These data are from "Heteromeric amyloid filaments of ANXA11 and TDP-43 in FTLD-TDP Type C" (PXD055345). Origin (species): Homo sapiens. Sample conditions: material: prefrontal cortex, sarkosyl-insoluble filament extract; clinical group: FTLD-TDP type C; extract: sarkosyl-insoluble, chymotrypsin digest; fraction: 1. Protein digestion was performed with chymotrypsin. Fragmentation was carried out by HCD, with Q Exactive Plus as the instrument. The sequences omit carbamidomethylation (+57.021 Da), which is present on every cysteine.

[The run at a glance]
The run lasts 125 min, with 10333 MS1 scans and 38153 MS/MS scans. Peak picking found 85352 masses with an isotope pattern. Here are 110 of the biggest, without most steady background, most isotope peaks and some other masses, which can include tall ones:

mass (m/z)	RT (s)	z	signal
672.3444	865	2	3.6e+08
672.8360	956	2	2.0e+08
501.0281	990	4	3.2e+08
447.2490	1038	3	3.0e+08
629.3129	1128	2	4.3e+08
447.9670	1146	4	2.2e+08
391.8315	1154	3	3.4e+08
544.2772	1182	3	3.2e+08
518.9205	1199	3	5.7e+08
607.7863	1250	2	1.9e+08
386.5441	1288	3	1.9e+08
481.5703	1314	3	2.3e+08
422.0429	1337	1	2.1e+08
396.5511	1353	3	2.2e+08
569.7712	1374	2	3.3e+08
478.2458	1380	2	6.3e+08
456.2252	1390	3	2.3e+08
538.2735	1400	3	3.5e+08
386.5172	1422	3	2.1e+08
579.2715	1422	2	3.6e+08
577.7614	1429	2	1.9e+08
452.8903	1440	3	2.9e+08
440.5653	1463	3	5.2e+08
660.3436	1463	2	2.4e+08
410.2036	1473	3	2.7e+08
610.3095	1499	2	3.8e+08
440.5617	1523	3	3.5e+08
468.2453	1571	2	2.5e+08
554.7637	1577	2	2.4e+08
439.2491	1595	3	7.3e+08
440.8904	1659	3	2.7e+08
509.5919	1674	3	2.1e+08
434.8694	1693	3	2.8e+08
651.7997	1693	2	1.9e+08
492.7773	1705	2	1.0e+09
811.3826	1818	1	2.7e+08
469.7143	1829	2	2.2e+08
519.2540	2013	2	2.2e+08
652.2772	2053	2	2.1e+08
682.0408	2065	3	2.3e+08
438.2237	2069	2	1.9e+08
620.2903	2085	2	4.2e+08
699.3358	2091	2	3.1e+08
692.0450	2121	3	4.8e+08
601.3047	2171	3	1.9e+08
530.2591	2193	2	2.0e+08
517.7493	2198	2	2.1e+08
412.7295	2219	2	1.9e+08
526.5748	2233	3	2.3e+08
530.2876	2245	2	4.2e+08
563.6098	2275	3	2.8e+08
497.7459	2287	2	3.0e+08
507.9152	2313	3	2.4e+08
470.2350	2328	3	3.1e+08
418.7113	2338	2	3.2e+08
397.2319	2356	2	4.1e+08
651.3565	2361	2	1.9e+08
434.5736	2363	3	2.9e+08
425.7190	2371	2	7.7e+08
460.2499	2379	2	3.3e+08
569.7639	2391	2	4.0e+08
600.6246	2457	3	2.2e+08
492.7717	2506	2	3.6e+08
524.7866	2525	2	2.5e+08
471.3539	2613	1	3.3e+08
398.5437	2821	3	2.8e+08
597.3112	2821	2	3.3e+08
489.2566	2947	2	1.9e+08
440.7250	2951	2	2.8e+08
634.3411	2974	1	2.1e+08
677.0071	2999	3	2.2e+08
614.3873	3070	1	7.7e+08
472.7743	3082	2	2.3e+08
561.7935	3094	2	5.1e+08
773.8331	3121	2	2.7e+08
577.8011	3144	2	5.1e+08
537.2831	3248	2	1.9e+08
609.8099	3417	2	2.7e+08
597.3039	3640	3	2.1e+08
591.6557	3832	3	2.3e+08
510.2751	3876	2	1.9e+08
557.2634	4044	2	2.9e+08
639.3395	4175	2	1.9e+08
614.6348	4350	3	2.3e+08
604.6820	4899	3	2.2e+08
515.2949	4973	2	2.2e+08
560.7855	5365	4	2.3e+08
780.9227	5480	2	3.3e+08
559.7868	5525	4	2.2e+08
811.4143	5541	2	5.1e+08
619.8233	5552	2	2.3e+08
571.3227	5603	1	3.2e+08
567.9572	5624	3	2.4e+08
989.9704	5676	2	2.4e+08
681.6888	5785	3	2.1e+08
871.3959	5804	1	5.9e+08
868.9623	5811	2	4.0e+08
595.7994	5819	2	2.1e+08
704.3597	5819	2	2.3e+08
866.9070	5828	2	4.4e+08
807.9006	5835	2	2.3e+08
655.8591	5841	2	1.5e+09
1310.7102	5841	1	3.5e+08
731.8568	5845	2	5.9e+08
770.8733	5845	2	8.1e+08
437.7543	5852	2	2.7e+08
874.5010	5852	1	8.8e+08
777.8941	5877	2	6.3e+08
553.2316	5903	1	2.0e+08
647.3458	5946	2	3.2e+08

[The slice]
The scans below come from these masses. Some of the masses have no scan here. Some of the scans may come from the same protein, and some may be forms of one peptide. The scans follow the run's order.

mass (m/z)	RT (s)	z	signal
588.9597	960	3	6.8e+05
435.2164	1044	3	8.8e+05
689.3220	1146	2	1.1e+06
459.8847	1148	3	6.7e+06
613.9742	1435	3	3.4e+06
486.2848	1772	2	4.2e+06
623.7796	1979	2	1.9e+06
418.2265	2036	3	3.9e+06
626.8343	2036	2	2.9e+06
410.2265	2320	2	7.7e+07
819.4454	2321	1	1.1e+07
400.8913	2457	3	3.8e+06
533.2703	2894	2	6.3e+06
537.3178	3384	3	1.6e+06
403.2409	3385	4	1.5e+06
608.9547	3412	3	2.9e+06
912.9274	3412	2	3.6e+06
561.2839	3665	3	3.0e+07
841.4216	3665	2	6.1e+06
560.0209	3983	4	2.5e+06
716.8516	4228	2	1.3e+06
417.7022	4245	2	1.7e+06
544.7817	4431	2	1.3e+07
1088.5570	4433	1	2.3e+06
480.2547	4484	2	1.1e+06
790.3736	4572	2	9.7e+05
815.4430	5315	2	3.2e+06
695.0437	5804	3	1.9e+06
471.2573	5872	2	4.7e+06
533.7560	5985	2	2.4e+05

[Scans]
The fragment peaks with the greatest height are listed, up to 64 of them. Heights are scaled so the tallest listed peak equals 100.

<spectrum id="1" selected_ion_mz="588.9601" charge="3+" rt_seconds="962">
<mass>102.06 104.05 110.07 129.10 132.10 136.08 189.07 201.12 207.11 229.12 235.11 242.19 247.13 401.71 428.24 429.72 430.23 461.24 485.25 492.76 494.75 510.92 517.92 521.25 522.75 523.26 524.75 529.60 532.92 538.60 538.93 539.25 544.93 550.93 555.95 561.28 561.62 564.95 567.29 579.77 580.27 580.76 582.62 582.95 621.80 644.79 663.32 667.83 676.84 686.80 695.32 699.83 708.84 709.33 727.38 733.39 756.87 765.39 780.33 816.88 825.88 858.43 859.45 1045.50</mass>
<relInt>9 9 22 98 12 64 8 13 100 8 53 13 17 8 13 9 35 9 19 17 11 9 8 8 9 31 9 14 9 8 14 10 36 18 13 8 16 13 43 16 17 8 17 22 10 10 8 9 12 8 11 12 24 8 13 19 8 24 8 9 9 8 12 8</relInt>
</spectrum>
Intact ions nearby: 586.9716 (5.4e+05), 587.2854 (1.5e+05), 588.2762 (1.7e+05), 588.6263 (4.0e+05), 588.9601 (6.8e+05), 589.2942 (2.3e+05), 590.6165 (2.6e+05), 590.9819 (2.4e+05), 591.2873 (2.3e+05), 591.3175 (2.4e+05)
Rank 1: AYLKKNHEEEM(ox)KDL via the M+1 peak
Reliability: confident
Lower-ranked matches: none
Matched peaks: 102.06 imm(E), 104.05 imm(M), 110.07 imm(H), 132.10 y1, 136.08 imm(Y), 207.11 a2, 229.12 y2-H2O, 235.11 b2, 242.19 int. LK, 247.13 y2, 428.24 b7++, 492.76 b8++, 564.95 y13+++, 567.29 prec-CH4SO+++, 582.62 prec-H2O+++, 582.95 prec-NH3+++, 621.80 b10++, 644.79 y10++, 676.84 y11-CH4SO++, 686.80 b11-NH3++, 695.32 b11++, 699.83 y11-H2O++, 708.84 y11++, 733.39 y12-CH4SO++, 756.87 y12-NH3++, 765.39 y12++, 780.33 y6, 816.88 b13++

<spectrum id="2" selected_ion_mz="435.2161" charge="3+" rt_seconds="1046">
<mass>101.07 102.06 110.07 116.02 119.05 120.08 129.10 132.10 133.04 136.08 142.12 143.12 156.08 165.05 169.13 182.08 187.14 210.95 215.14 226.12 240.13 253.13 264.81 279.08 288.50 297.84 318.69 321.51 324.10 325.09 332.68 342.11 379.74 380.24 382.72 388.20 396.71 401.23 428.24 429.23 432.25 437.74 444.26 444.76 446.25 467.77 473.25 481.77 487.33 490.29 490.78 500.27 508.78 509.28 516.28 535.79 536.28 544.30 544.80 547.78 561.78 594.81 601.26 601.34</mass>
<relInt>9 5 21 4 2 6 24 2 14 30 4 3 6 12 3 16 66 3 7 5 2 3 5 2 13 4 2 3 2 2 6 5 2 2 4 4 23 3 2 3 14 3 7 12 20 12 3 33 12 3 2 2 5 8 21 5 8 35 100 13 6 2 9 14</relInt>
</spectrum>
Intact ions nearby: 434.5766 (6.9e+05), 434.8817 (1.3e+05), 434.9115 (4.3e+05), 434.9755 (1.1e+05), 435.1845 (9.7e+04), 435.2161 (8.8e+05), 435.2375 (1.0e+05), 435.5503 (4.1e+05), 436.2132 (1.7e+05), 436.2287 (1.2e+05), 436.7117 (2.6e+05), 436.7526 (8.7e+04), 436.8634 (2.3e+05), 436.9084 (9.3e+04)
Rank 1: RRDVHQVACY
Reliability: confident
Lower-ranked matches: none
Matched peaks: 101.07 imm(Q), 110.07 imm(H), 133.04 imm(C(cam)), 136.08 imm(Y), 182.08 y1, 324.10 y2-H2O, 332.68 b5++, 342.11 y2, 388.20 b6-NH3++, 396.71 b6++, 428.24 b3, 437.74 b7-NH3++, 446.25 b7++, 473.25 b8-NH3++, 481.77 b8++, 561.78 b9++

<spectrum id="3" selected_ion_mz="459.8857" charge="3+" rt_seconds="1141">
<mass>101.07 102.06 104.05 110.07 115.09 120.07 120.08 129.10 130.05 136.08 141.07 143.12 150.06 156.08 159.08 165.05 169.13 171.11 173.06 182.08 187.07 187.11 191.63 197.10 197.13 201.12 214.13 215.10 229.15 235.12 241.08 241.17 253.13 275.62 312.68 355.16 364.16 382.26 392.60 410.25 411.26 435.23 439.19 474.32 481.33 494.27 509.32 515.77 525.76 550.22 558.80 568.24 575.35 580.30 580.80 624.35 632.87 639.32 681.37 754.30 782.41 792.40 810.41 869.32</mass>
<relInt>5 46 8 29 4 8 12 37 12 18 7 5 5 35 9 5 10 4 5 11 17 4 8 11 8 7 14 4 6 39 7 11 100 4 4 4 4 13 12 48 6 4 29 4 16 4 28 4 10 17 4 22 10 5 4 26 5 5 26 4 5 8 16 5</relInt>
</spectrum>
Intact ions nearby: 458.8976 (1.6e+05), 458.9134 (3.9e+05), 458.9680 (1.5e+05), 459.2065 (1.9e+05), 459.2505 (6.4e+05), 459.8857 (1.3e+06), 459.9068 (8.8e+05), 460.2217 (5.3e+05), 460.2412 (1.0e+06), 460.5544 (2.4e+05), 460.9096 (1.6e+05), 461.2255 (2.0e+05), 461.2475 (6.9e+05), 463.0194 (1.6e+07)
Rank 1: GRPVVDGEEGEPH
Reliability: confident
Lower-ranked matches: none
Matched peaks: 102.06 imm(E), 110.07 imm(H), 156.08 y1, 159.08 int. GE-CO, 169.13 int. PV-CO, 173.06 int. DG, 187.07 int. GE, 187.11 int. VD-CO, 197.10 b2-NH3, 197.13 int. PV, 214.13 b2, 215.10 int. VD, 235.12 y2-H2O, 253.13 y2, 275.62 y5-H2O++, 312.68 b6++, 364.16 y3-H2O, 382.26 a4, 410.25 b4, 439.19 y4, 481.33 a5, 509.32 b5, 550.22 y5-H2O, 568.24 y5, 624.35 b6, 681.37 b7, 754.30 y7, 792.40 b8-H2O, 810.41 b8, 869.32 y8

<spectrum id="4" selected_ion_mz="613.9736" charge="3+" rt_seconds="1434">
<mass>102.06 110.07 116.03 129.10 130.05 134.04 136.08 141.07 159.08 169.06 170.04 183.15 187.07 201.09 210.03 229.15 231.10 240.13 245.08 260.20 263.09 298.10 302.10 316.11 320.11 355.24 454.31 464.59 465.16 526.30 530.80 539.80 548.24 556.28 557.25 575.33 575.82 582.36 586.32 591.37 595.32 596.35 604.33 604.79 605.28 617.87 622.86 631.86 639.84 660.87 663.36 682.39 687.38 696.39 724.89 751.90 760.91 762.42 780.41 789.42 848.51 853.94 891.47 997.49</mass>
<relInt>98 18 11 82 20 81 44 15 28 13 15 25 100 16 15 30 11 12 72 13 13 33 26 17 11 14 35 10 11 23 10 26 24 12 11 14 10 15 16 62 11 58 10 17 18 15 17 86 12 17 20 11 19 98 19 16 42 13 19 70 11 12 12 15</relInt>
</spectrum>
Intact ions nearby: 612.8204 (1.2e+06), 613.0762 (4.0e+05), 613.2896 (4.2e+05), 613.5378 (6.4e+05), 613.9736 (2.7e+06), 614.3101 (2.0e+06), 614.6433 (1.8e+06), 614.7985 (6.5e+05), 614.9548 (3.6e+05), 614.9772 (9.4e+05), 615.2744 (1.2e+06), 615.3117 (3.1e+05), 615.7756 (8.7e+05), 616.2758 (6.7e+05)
Rank 1: RVVVHKETELAEEGED
Reliability: confident
Lower-ranked matches: none
Matched peaks: 102.06 imm(E), 110.07 imm(H), 116.03 y1-H2O, 134.04 y1, 159.08 int. EG-CO, 169.06 int. EG-H2O, 187.07 int. EG, 201.09 int. AE, 231.10 int. ET, 245.08 y2-H2O, 263.09 y2, 298.10 int. EEG-H2O, 302.10 y3-H2O, 316.11 int. EEG, 320.11 y3, 355.24 b3, 454.31 b4, 530.80 b9-H2O++, 539.80 b9++, 591.37 b5, 596.35 b10++, 622.86 b11-H2O++, 631.86 b11++, 687.38 b12-H2O++, 696.39 b12++, 751.90 b13-H2O++, 760.91 b13++, 780.41 b14-H2O++, 789.42 b14++, 848.51 b7, 853.94 b15++

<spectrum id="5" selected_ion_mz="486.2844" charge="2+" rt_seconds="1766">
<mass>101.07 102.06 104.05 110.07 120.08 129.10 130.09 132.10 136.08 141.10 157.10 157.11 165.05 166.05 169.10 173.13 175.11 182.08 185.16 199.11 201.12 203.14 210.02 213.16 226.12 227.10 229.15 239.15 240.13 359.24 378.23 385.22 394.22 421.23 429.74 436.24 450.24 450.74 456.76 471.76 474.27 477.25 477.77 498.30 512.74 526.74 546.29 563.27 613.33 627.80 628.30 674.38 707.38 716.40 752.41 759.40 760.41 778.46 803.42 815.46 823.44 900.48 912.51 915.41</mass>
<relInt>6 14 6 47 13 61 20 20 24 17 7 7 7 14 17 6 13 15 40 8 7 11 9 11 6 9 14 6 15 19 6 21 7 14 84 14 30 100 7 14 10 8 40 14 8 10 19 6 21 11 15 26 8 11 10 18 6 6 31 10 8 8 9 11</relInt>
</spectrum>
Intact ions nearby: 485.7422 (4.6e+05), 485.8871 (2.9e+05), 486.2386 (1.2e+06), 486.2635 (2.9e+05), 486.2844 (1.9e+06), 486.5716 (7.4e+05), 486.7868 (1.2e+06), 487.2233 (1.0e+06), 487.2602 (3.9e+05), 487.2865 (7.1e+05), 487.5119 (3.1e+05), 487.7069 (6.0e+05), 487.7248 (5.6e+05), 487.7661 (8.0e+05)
Rank 1: RVLEDRAL
Reliability: confident
Lower-ranked matches: none
Matched peaks: 102.06 imm(E), 132.10 y1, 203.14 y2, 239.15 b2-NH3, 359.24 y3, 385.22 b6++, 474.27 y4, 477.77 prec-NH3++, 498.30 b4, 613.33 b5, 716.40 y6, 752.41 b6-NH3, 815.46 y7, 823.44 b7-NH3

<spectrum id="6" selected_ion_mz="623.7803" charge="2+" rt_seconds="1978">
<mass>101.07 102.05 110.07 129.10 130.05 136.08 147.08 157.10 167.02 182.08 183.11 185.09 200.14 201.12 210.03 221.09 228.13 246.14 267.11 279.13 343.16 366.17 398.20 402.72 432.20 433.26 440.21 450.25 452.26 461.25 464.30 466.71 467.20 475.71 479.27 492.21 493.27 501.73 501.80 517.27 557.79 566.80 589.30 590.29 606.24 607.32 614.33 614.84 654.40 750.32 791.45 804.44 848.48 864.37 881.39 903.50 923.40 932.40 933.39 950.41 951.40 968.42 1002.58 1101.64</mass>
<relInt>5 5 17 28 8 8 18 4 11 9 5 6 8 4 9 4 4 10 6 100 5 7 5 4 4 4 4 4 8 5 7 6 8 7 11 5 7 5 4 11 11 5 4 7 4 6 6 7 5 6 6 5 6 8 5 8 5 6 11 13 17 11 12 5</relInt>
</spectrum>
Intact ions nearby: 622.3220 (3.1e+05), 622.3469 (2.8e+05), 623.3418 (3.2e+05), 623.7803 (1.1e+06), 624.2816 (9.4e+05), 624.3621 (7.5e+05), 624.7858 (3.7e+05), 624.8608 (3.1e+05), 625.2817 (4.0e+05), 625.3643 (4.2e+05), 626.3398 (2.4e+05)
Rank 1: QVLHECNSPY
Reliability: confident
Lower-ranked matches: none
Matched peaks: 101.07 a1, 102.05 imm(E), 110.07 imm(H), 136.08 imm(Y), 157.10 int. SP-CO, 182.08 y1, 185.09 int. SP, 200.14 a2, 228.13 b2, 267.11 int. HE, 279.13 y2, 366.17 y3, 432.20 b7-H2O++, 461.25 b4-NH3, 475.71 b8-H2O++, 589.30 b5-H2O, 590.29 b5-NH3, 607.32 b5, 750.32 b6-NH3, 864.37 b7-NH3, 881.39 b7, 950.41 b8-H2O, 951.40 b8-NH3, 968.42 b8

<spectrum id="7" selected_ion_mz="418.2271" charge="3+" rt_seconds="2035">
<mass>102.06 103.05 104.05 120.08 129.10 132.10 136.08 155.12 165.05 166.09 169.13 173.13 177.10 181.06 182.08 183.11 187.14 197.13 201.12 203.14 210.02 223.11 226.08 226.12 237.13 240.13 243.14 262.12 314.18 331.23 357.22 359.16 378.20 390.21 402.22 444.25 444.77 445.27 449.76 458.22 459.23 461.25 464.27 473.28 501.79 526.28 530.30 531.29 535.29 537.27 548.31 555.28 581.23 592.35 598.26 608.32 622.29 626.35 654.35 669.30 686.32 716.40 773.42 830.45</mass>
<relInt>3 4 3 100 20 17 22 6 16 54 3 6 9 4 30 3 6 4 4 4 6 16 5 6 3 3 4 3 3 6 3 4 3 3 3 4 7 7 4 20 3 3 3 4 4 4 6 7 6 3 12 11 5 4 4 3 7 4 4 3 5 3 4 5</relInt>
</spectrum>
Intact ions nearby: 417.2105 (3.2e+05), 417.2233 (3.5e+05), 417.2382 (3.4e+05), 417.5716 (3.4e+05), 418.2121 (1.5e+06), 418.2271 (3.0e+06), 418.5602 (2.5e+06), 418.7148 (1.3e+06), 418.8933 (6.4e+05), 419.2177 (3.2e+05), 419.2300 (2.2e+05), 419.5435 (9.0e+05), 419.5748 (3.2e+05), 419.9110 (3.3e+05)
Rank 1: RISSSKGSLGGGF
Reliability: confident
Lower-ranked matches: none
Matched peaks: 120.08 imm(F), 166.09 y1, 223.11 y2, 262.12 y3-H2O, 357.22 b3, 402.22 b8++, 444.25 b4, 449.76 b9-H2O++, 531.29 b5, 535.29 b12-H2O++, 537.27 y6, 716.40 b7

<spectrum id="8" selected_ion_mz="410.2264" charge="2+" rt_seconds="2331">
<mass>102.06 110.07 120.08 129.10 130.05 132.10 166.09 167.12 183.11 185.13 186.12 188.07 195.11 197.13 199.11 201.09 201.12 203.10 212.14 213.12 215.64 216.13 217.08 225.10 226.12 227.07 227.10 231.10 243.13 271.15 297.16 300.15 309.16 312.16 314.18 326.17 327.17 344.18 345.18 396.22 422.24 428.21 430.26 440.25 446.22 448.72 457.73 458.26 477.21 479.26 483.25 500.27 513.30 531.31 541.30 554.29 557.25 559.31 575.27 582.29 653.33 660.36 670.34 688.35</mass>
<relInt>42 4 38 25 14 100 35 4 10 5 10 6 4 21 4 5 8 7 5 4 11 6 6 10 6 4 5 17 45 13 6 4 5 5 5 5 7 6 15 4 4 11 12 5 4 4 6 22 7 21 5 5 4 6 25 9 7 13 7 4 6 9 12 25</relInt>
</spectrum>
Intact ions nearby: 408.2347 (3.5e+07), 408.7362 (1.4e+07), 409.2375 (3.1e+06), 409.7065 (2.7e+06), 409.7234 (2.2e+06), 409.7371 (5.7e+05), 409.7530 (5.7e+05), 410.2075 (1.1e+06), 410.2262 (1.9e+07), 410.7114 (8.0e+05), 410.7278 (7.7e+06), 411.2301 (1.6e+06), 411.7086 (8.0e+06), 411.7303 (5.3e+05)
Rank 1: KSEITEL
Reliability: probable
Lower-ranked matches: none
Matched peaks: 102.06 imm(E), 132.10 y1, 199.11 b2-NH3, 216.13 b2, 243.13 y2-H2O, 271.15 b5-H2O++, 327.17 b3-H2O, 344.18 y3-H2O, 345.18 b3, 430.26 a4, 440.25 b4-H2O, 458.26 b4, 531.31 a5, 541.30 b5-H2O, 559.31 b5, 660.36 a6, 670.34 b6-H2O, 688.35 b6

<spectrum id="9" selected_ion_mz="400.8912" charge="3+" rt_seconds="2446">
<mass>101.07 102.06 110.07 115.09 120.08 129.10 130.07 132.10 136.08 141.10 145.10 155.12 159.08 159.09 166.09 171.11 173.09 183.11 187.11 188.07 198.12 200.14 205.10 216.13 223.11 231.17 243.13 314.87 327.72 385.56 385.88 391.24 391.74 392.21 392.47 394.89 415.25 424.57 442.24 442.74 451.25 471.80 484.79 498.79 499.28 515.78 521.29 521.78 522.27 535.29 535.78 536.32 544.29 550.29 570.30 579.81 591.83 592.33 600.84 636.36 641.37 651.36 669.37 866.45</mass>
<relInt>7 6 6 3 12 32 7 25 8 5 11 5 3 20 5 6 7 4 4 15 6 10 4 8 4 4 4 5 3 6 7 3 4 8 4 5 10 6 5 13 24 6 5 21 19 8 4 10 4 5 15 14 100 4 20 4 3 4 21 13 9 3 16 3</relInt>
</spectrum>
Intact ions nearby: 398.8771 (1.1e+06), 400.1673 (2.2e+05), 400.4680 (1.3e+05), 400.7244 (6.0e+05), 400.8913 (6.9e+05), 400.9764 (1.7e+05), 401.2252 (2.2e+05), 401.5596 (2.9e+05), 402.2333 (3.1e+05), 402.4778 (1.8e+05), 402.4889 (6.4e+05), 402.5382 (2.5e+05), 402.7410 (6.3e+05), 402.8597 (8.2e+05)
Rank 1: LGGRQIRTNW
Reliability: probable
Lower-ranked matches: none
Matched peaks: 101.07 imm(Q), 159.09 imm(W), 171.11 b2, 200.14 a3, 205.10 y1, 391.24 b7++, 394.89 prec-H2O+++, 498.79 b9++, 515.78 y8++, 535.29 y9-H2O++, 535.78 y9-NH3++, 544.29 y9++

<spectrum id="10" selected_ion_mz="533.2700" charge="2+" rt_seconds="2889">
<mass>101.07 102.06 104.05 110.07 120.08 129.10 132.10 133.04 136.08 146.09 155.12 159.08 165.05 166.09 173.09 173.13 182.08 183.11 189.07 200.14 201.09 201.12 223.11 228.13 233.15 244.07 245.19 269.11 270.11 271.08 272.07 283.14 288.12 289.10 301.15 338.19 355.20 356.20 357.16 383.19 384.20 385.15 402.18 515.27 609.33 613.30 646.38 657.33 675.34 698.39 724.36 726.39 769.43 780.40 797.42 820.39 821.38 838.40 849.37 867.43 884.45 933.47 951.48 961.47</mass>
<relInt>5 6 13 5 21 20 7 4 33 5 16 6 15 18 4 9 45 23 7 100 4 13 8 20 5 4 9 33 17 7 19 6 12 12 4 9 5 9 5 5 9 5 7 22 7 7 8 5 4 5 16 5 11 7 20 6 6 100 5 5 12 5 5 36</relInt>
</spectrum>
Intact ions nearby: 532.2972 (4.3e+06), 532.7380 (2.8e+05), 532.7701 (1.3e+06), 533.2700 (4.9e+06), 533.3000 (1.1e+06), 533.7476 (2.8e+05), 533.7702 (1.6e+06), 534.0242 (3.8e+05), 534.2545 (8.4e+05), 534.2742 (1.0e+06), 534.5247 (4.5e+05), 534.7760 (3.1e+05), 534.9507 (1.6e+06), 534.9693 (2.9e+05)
Rank 1: NLNDRLASY
Reliability: confident
Lower-ranked matches: none
Matched peaks: 136.08 imm(Y), 159.08 int. AS, 182.08 y1, 200.14 a2, 228.13 b2, 269.11 y2, 609.33 y5, 613.30 b5, 698.39 a6, 724.36 y6, 726.39 b6, 769.43 a7, 780.40 b7-NH3, 797.42 b7, 820.39 y7-H2O, 821.38 y7-NH3, 838.40 y7, 867.43 b8-NH3, 884.45 b8, 933.47 y8-H2O, 951.48 y8

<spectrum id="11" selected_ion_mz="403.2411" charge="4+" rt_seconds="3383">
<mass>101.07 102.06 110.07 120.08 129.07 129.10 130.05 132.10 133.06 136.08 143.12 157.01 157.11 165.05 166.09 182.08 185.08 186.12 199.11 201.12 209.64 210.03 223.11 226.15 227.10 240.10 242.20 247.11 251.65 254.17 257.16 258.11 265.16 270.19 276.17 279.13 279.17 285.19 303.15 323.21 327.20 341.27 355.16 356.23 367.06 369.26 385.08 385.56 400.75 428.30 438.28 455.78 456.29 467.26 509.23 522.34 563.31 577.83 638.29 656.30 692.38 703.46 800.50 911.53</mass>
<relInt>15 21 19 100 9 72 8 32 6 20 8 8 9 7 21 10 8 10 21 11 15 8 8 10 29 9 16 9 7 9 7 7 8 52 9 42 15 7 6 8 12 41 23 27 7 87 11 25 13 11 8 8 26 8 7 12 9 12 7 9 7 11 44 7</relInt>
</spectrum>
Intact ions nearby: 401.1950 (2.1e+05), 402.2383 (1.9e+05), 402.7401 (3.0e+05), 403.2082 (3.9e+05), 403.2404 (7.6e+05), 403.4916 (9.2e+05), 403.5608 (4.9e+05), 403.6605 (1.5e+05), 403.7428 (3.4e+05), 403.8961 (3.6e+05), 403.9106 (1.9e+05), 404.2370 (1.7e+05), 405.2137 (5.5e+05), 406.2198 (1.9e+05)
Rank 1: RLVSPEQPPKAKFL
Reliability: confident
Lower-ranked matches: none
Matched peaks: 101.07 imm(Q), 102.06 imm(E), 120.08 imm(F), 132.10 y1, 199.11 int. PE-CO, 226.15 int. PK, 227.10 int. PE, 240.10 int. EQ-H2O, 242.20 a2, 258.11 int. EQ, 270.19 b2, 276.17 int. KF, 279.17 y2, 323.21 int. PPK, 341.27 a3, 355.16 int. PEQ, 369.26 b3, 385.56 y10+++, 400.75 y7++, 428.30 a4, 438.28 b4-H2O, 456.29 b4, 577.83 y10++, 800.50 y7

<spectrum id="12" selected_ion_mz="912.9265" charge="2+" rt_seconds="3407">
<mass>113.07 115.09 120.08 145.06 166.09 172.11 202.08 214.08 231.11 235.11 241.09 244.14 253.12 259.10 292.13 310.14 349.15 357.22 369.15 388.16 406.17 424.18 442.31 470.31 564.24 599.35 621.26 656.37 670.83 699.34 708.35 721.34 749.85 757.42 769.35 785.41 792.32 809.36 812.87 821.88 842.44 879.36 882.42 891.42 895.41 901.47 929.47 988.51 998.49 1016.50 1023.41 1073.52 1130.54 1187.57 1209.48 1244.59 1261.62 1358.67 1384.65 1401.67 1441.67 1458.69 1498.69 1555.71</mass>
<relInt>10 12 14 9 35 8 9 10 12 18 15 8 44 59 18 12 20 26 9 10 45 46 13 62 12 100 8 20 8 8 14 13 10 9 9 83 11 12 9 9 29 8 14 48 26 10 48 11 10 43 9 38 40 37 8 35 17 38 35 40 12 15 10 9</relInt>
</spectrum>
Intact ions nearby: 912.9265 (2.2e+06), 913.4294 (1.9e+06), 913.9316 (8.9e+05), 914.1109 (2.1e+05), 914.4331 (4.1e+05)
Rank 1: RSLLEGEGSSGGGGR(cit)GGGSF
Reliability: probable
Lower-ranked matches: none
Matched peaks: 120.08 imm(F), 145.06 int. GS, 166.09 y1, 202.08 int. SGG, 235.11 y2-H2O, 244.14 b2, 253.12 y2, 259.10 int. SGGG, 292.13 y3-H2O, 310.14 y3, 349.15 y4-H2O, 357.22 b3, 406.17 y5-H2O, 424.18 y5, 442.31 a4, 470.31 b4, 564.24 y6-NH3, 599.35 b5, 621.26 y7-NH3, 656.37 b6, 721.34 b16-NH3++, 749.85 b17-NH3++, 757.42 a7, 785.41 b7, 792.32 y10-NH3, 821.88 b19-NH3++, 842.44 b8, 879.36 y11-NH3, 901.47 a9, 929.47 b9, 988.51 a10, 998.49 b10-H2O, 1016.50 b10, 1023.41 y13-NH3, 1073.52 b11, 1130.54 b12, 1187.57 b13, 1209.48 y15-NH3, 1244.59 b14, 1384.65 b15-NH3, 1401.67 b15, 1441.67 b16-NH3, 1458.69 b16, 1498.69 b17-NH3, 1555.71 b18-NH3

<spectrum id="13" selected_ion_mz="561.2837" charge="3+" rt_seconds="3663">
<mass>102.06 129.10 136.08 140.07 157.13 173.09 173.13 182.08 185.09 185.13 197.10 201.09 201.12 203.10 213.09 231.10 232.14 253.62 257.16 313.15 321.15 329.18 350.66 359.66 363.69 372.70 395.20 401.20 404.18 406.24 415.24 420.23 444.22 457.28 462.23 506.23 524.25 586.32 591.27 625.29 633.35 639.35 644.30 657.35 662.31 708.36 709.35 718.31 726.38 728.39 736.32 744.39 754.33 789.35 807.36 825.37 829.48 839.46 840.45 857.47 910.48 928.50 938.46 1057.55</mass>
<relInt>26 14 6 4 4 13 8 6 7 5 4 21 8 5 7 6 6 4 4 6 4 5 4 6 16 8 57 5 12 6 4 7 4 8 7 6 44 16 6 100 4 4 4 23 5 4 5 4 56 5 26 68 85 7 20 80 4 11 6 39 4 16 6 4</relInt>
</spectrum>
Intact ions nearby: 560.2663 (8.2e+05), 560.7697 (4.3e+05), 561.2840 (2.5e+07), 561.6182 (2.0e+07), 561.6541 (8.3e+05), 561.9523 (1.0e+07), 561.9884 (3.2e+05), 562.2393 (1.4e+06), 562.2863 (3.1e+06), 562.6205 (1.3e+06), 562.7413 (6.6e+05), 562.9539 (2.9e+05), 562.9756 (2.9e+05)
Rank 1: KQSLEASLAETEGRY
Reliability: confident
Lower-ranked matches: none
Matched peaks: 102.06 imm(E), 136.08 imm(Y), 157.13 int. LA-CO, 173.09 int. EA-CO, 173.13 int. SL-CO, 182.08 y1, 185.13 int. LA, 201.09 int. EA, 201.12 int. SL, 203.10 int. ET-CO, 213.09 int. ET-H2O, 231.10 int. ET, 253.62 y4-H2O++, 257.16 b2, 313.15 y5++, 321.15 y2-NH3, 329.18 b6++, 363.69 b7-H2O++, 372.70 b7++, 395.20 y3, 401.20 int. SLEA, 404.18 y7-H2O++, 420.23 b8-H2O++, 444.22 int. TEGR, 457.28 b4, 506.23 y4-H2O, 524.25 y4, 586.32 b5, 625.29 y5, 639.35 b6-H2O, 657.35 b6, 726.38 b7-H2O, 736.32 y6-H2O, 744.39 b7, 754.33 y6, 807.36 y7-H2O, 825.37 y7, 829.48 a8, 839.46 b8-H2O, 857.47 b8, 928.50 b9, 938.46 y8, 1057.55 b10

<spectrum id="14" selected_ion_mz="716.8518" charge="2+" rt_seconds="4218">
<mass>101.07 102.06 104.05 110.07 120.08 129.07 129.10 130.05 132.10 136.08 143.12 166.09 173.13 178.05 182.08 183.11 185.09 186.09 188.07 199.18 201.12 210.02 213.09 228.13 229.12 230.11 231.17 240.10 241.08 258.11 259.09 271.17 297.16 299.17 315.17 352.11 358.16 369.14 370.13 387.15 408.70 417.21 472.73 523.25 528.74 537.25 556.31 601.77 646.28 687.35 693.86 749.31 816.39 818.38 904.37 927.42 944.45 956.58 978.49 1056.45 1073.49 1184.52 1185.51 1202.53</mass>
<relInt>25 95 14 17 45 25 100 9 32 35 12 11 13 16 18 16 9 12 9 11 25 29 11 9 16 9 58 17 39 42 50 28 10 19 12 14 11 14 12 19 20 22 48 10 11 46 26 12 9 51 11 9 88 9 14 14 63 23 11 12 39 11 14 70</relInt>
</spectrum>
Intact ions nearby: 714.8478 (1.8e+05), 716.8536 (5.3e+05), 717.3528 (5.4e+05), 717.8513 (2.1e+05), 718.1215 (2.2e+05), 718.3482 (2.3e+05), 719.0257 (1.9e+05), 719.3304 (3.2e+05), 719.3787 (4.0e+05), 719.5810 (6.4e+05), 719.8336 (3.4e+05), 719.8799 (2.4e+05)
Rank 1: AGGLKEMEQEEVL
Reliability: confident
Lower-ranked matches: none
Matched peaks: 101.07 a2, 102.06 imm(E), 104.05 imm(M), 129.07 b2, 132.10 y1, 186.09 b3, 201.12 int. EV-CO, 228.13 int. GGL, 229.12 int. EV, 230.11 int. EQ-CO, 231.17 y2, 240.10 int. EQ-H2O, 241.08 int. EE-H2O, 258.11 int. EQ, 259.09 int. EE, 271.17 a4, 299.17 b4, 358.16 int. EEV, 369.14 int. EQE-H2O, 387.15 int. EQE, 408.70 b8++, 472.73 b9++, 528.74 b10-NH3++, 537.25 b10++, 556.31 b6, 601.77 b11++, 687.35 b7, 816.39 b8, 927.42 b9-NH3, 944.45 b9, 1056.45 b10-NH3, 1073.49 b10, 1184.52 b11-H2O, 1185.51 b11-NH3, 1202.53 b11

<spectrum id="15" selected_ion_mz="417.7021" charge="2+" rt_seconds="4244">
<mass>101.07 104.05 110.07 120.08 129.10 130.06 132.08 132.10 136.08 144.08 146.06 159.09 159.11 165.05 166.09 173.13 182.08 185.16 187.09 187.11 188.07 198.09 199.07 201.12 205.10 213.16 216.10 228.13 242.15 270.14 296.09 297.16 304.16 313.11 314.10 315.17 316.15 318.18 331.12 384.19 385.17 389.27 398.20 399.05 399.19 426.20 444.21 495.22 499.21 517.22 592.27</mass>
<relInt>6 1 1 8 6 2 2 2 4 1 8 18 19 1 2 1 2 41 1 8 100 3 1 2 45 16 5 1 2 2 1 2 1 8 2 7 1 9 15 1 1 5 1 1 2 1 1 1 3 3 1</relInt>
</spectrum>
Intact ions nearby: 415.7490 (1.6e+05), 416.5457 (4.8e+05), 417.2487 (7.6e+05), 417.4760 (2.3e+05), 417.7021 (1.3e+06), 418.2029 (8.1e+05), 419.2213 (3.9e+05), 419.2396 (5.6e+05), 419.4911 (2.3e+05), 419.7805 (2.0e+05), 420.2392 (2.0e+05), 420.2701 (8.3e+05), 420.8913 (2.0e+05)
Rank 1: SVQSDIW
Reliability: likely
Lower-ranked matches: none
Matched peaks: 101.07 imm(Q), 159.09 imm(W), 159.11 a2, 187.09 y1-H2O, 187.11 b2, 205.10 y1, 297.16 b3-H2O, 313.11 int. QSD-H2O, 315.17 b3, 316.15 int. SDI, 318.18 y2, 331.12 int. QSD, 384.19 b4-H2O, 385.17 b4-NH3, 444.21 int. QSDI, 499.21 b5-H2O, 517.22 b5

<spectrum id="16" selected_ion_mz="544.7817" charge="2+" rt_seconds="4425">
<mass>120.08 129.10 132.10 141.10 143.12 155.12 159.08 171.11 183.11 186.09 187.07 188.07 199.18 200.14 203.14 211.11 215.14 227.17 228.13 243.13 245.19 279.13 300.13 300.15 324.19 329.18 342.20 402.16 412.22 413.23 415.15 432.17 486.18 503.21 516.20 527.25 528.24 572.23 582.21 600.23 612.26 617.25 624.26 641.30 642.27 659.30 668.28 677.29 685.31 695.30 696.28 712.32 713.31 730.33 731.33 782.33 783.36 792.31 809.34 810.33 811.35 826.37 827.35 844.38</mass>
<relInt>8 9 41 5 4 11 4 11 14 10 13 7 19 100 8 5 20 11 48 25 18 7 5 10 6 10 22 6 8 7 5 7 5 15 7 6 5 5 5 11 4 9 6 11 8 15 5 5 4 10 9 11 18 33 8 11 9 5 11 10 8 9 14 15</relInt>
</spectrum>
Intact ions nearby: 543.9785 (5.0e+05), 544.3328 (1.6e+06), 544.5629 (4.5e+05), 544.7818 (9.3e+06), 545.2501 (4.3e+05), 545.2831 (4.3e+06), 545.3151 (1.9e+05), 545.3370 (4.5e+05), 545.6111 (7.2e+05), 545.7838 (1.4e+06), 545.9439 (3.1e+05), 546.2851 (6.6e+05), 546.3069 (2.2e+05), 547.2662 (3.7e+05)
Rank 1: NLTTDNANIL
Reliability: probable
Lower-ranked matches: none
Matched peaks: 132.10 y1, 186.09 int. NA, 200.14 a2, 211.11 b2-NH3, 215.14 int. LT, 227.17 y2-H2O, 228.13 b2, 245.19 y2, 329.18 b3, 342.20 y3-NH3, 402.16 int. TDNA, 412.22 b4-H2O, 432.17 int. TTDN, 527.25 b5-H2O, 642.27 b6-NH3, 659.30 b6, 712.32 b7-H2O, 713.31 b7-NH3, 730.33 b7, 826.37 b8-H2O, 827.35 b8-NH3, 844.38 b8

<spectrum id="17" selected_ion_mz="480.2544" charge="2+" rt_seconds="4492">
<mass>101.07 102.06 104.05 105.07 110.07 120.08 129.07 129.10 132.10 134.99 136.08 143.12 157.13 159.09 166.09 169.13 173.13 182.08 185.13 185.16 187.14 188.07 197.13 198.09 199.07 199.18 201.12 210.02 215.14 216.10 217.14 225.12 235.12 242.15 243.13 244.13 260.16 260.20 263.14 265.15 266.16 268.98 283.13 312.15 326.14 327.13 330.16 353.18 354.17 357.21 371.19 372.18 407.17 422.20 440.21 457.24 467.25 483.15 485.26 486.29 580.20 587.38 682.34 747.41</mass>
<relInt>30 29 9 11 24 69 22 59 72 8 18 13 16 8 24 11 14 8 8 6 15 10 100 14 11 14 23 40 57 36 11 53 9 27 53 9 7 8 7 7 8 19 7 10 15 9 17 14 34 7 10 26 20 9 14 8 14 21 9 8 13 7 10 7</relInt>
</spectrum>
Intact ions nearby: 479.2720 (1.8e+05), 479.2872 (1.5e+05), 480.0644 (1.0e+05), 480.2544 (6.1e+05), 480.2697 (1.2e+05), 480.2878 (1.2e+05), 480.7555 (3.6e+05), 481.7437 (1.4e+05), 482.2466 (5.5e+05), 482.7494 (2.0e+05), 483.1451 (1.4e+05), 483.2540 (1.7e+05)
Rank 1: EIELQSQL
Reliability: probable
Lower-ranked matches: none
Matched peaks: 101.07 imm(Q), 102.06 a1, 132.10 y1, 215.14 a2, 225.12 b2-H2O, 242.15 y2-H2O, 243.13 b2, 260.16 y2, 330.16 y3-NH3, 353.18 int. ELQ-H2O, 354.17 b3-H2O, 371.19 int. ELQ, 372.18 b3, 457.24 y4-H2O, 467.25 b4-H2O, 485.26 b4, 682.34 b6-H2O

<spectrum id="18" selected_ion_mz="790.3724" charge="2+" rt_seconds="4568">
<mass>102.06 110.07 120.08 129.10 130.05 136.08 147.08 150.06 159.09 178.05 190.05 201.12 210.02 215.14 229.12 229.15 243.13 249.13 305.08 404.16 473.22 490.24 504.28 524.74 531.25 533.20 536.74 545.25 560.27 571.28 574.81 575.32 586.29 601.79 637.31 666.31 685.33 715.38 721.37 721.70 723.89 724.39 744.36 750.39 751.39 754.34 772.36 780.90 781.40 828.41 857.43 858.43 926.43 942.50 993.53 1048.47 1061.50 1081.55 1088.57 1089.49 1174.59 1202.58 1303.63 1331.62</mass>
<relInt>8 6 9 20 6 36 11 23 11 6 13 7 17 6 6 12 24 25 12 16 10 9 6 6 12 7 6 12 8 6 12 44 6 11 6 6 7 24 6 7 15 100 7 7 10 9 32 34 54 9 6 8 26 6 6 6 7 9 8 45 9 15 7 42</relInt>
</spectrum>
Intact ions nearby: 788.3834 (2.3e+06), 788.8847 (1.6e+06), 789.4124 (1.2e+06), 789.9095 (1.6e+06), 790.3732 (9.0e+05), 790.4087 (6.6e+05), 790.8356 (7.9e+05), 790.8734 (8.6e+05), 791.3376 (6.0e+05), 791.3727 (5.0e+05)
Rank 1: RGVEENSPGYLEVM
Reliability: confident
Lower-ranked matches: none
Matched peaks: 102.06 imm(E), 136.08 imm(Y), 150.06 y1, 249.13 y2, 536.74 b10-NH3++, 545.25 b10++, 560.27 int. PGYLE, 571.28 b5, 601.79 b11++, 666.31 b12++, 685.33 b6, 744.36 a7, 754.34 b7-H2O, 772.36 b7, 926.43 b9, 1061.50 a10, 1089.49 b10, 1174.59 a11, 1202.58 b11, 1303.63 a12, 1331.62 b12

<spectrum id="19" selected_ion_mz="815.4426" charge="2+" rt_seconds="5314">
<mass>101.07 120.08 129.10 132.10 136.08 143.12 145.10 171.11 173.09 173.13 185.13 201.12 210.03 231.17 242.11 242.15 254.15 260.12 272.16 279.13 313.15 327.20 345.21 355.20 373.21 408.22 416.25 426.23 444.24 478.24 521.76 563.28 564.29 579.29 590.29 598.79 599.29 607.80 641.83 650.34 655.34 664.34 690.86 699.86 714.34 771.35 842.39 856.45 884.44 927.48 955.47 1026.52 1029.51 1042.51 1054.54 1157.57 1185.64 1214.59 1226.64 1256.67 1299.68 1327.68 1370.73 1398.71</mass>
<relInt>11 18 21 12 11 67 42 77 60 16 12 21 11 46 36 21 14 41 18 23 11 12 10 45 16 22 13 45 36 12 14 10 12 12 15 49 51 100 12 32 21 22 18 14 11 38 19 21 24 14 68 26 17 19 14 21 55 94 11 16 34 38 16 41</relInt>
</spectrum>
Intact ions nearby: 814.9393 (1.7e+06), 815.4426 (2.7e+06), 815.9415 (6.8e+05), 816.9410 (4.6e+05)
Rank 1: TASLAPRMSNQGIAVL via the M+1 peak
Reliability: confident
Lower-ranked matches: none
Matched peaks: 101.07 imm(Q), 132.10 y1, 143.12 int. GI-CO, 145.10 a2, 171.11 int. GI, 173.09 b2, 173.13 int. SL-CO, 185.13 int. LA, 201.12 int. SL, 231.17 y2, 242.11 b3-H2O, 242.15 int. GIA, 254.15 int. ASL-H2O, 260.12 b3, 272.16 int. ASL, 345.21 a4, 355.20 b4-H2O, 373.21 b4, 416.25 a5, 426.23 b5-H2O, 444.24 b5, 579.29 b11++, 598.79 b12-H2O++, 599.29 b12-NH3++, 607.80 b12++, 655.34 b13-H2O++, 664.34 b13++, 690.86 b14-H2O++, 699.86 b14++, 714.34 int. PRMSNQ, 1029.51 b10, 1157.57 b11, 1185.64 y11, 1214.59 b12, 1256.67 y12, 1299.68 a13, 1327.68 b13, 1370.73 a14, 1398.71 b14

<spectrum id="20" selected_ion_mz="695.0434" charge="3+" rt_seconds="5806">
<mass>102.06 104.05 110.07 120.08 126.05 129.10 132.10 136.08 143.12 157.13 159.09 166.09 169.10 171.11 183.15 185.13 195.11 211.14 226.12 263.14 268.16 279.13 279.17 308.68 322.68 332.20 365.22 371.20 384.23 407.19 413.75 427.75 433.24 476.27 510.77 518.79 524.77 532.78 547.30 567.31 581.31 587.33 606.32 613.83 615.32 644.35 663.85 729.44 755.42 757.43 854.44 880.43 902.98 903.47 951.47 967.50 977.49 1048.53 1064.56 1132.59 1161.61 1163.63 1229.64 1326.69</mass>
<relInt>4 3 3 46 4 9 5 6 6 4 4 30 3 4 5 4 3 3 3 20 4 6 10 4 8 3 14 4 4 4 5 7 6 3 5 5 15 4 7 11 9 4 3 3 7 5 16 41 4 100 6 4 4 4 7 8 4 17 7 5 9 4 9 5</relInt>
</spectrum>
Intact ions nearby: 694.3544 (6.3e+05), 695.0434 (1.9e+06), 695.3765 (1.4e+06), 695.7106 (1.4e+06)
Rank 1: AVGRYPIPPPDAKELEAIF
Reliability: confident
Lower-ranked matches: none
Matched peaks: 102.06 imm(E), 120.08 imm(F), 136.08 imm(Y), 143.12 a2, 157.13 int. AI-CO, 166.09 y1, 171.11 b2, 183.15 int. PI-CO, 185.13 int. AI, 195.11 int. PP, 211.14 int. PI, 279.17 y2, 322.68 b6++, 332.20 y3-H2O, 384.23 b4, 407.19 int. PPPD, 427.75 b8++, 476.27 b9++, 547.30 b5, 606.32 y11-H2O++, 615.32 y11++, 644.35 b6, 663.85 y12++, 729.44 a7, 757.43 b7, 902.98 b17++, 903.47 y8-NH3, 1132.59 y10, 1163.63 b11, 1229.64 y11, 1326.69 y12

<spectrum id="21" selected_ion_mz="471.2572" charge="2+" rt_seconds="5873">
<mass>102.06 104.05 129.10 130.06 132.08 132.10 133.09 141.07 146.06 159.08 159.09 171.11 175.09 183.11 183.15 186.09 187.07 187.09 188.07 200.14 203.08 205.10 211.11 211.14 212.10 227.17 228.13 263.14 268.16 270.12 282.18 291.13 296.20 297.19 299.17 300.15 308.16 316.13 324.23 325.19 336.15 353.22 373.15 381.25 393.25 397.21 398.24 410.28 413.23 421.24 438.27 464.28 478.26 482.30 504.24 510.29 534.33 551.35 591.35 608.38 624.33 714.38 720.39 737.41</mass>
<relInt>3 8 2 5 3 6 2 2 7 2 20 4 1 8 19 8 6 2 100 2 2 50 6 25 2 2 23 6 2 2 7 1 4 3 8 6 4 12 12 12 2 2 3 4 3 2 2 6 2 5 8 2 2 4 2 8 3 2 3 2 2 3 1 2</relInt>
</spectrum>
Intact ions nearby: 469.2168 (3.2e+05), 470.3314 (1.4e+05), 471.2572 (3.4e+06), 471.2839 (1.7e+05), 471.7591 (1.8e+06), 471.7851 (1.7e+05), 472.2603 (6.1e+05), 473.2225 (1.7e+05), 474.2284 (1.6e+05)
Rank 1: LNPLLGEW
Reliability: confident
Lower-ranked matches: none
Matched peaks: 102.06 imm(E), 159.09 imm(W), 187.09 y1-H2O, 200.14 a2, 205.10 y1, 211.11 b2-NH3, 228.13 b2, 297.19 a3, 300.15 int. LGE, 308.16 b3-NH3, 316.13 y2-H2O, 324.23 int. PLL, 325.19 b3, 373.15 y3-H2O, 381.25 int. PLLG, 410.28 a4, 421.24 b4-NH3, 438.27 b4, 504.24 y4, 510.29 int. PLLGE, 534.33 b5-NH3, 551.35 b5, 591.35 b6-NH3, 608.38 b6, 714.38 y6, 720.39 b7-NH3, 737.41 b7

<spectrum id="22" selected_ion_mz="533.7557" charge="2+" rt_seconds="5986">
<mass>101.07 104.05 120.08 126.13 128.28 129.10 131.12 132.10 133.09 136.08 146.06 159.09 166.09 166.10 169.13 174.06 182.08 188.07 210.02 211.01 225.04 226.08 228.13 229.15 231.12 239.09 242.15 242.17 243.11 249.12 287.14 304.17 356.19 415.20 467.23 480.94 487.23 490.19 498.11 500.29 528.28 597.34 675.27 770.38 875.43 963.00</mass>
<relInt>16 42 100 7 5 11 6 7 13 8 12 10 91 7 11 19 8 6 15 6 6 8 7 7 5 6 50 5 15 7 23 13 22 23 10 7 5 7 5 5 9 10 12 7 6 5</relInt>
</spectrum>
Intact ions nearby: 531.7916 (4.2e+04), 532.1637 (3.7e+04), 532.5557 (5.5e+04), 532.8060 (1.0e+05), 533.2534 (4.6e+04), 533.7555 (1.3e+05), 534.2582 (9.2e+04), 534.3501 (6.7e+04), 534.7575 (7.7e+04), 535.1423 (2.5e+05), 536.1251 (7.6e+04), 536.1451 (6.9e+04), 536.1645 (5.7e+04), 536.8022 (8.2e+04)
Rank 1: (ac)-MLQINQMF
Reliability: probable
Lower-ranked matches: none
Matched peaks: 101.07 imm(Q), 104.05 imm(M), 120.08 imm(F), 146.06 a1, 166.09 y1, 174.06 b1, 228.13 int. IN, 242.15 int. LQ, 243.11 int. NQ, 287.14 b2, 356.19 int. QIN, 415.20 b3, 487.23 int. INQM, 500.29 a4, 528.28 b4, 770.38 b6

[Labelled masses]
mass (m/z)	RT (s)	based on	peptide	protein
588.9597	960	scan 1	AYLKKNHEEEM(ox)KDL via the M+1 peak	KRT10 (or a close relative), a contaminant
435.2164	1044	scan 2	RRDVHQVACY	KLHL22
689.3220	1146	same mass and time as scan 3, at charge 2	GRPVVDGEEGEPH	MAP2K2
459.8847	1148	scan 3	GRPVVDGEEGEPH	MAP2K2
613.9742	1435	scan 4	RVVVHKETELAEEGED	EPB41L2
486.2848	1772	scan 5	RVLEDRAL	ADCK5
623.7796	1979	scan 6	QVLHECNSPY	MAP2K2 (or a close relative)
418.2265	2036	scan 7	RISSSKGSLGGGF	KRT10 (or a close relative), a contaminant
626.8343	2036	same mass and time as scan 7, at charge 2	RISSSKGSLGGGF	KRT10 (or a close relative), a contaminant
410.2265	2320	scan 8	KSEITEL	KRT10 (or a close relative), a contaminant
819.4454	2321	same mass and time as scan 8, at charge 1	KSEITEL	KRT10 (or a close relative), a contaminant
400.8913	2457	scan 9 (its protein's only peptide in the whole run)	LGGRQIRTNW	TIA1 (or a close relative) (rests on one peptide)
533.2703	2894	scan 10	NLNDRLASY	KRT10 (or a close relative), a contaminant
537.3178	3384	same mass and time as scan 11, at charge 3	RLVSPEQPPKAKFL	EPB41L2
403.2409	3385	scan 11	RLVSPEQPPKAKFL	EPB41L2
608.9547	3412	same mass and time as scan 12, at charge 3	RSLLEGEGSSGGGGR(cit)GGGSF	KRT10 (or a close relative), a contaminant
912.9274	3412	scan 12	RSLLEGEGSSGGGGR(cit)GGGSF	KRT10 (or a close relative), a contaminant
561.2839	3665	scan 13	KQSLEASLAETEGRY	KRT10 (or a close relative), a contaminant
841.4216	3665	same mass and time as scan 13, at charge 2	KQSLEASLAETEGRY	KRT10 (or a close relative), a contaminant
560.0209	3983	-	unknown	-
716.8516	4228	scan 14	AGGLKEMEQEEVL	KLHL22
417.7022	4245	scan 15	SVQSDIW (uncertain)	MAP2K2 (or a close relative), if the peptide is right
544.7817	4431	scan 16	NLTTDNANIL	KRT10 (or a close relative), a contaminant
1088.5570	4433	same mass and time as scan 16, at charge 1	NLTTDNANIL	KRT10 (or a close relative), a contaminant
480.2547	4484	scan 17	EIELQSQL	KRT10 (or a close relative), a contaminant
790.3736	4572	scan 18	RGVEENSPGYLEVM	ADCK5
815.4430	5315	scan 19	TASLAPRMSNQGIAVL via the M+1 peak	KLHL22
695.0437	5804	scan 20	AVGRYPIPPPDAKELEAIF	MAP2K2
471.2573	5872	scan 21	LNPLLGEW	KLHL22
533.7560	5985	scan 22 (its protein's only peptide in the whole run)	(ac)-MLQINQMF	STAU2 (or a close relative) (rests on one peptide)

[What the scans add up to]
- Scans 1, 7, 8, 10, 12, 13, 16 and 17: 8 peptides of Keratin, type I cytoskeletal 10 (KRT10, P13645), a common contaminant. These scans cover residues 35-47, 152-160, 212-221, 281-294, 362-368, 376-383, 386-400 and 450-469 of its 584 residues. 2 of the peptides could also come from a close relative.
- Scans 2, 14, 19 and 21: 4 peptides of Kelch-like protein 22 (KLHL22, Q53GT1). These scans cover residues 80-92, 321-328, 332-347 and 508-517 of its 634 residues.
- Scans 3, 6 and 20: 3 peptides of Dual specificity mitogen-activated protein kinase kinase 2 (MAP2K2, P36507). These scans cover residues 120-129 and 261-292 of its 400 residues. 1 of the peptides could also come from a close relative. Scan 15 may belong here too.
- Scans 4 and 11: 2 peptides of Band 4.1-like protein 2 (EPB41L2, O43491). These scans cover residues 496-509 and 990-1005 of its 1005 residues.
- Scans 5 and 18: 2 peptides of Uncharacterized aarF domain-containing protein kinase 5 (ADCK5, Q3MIX3). These scans cover residues 110-123 and 168-175 of its 580 residues.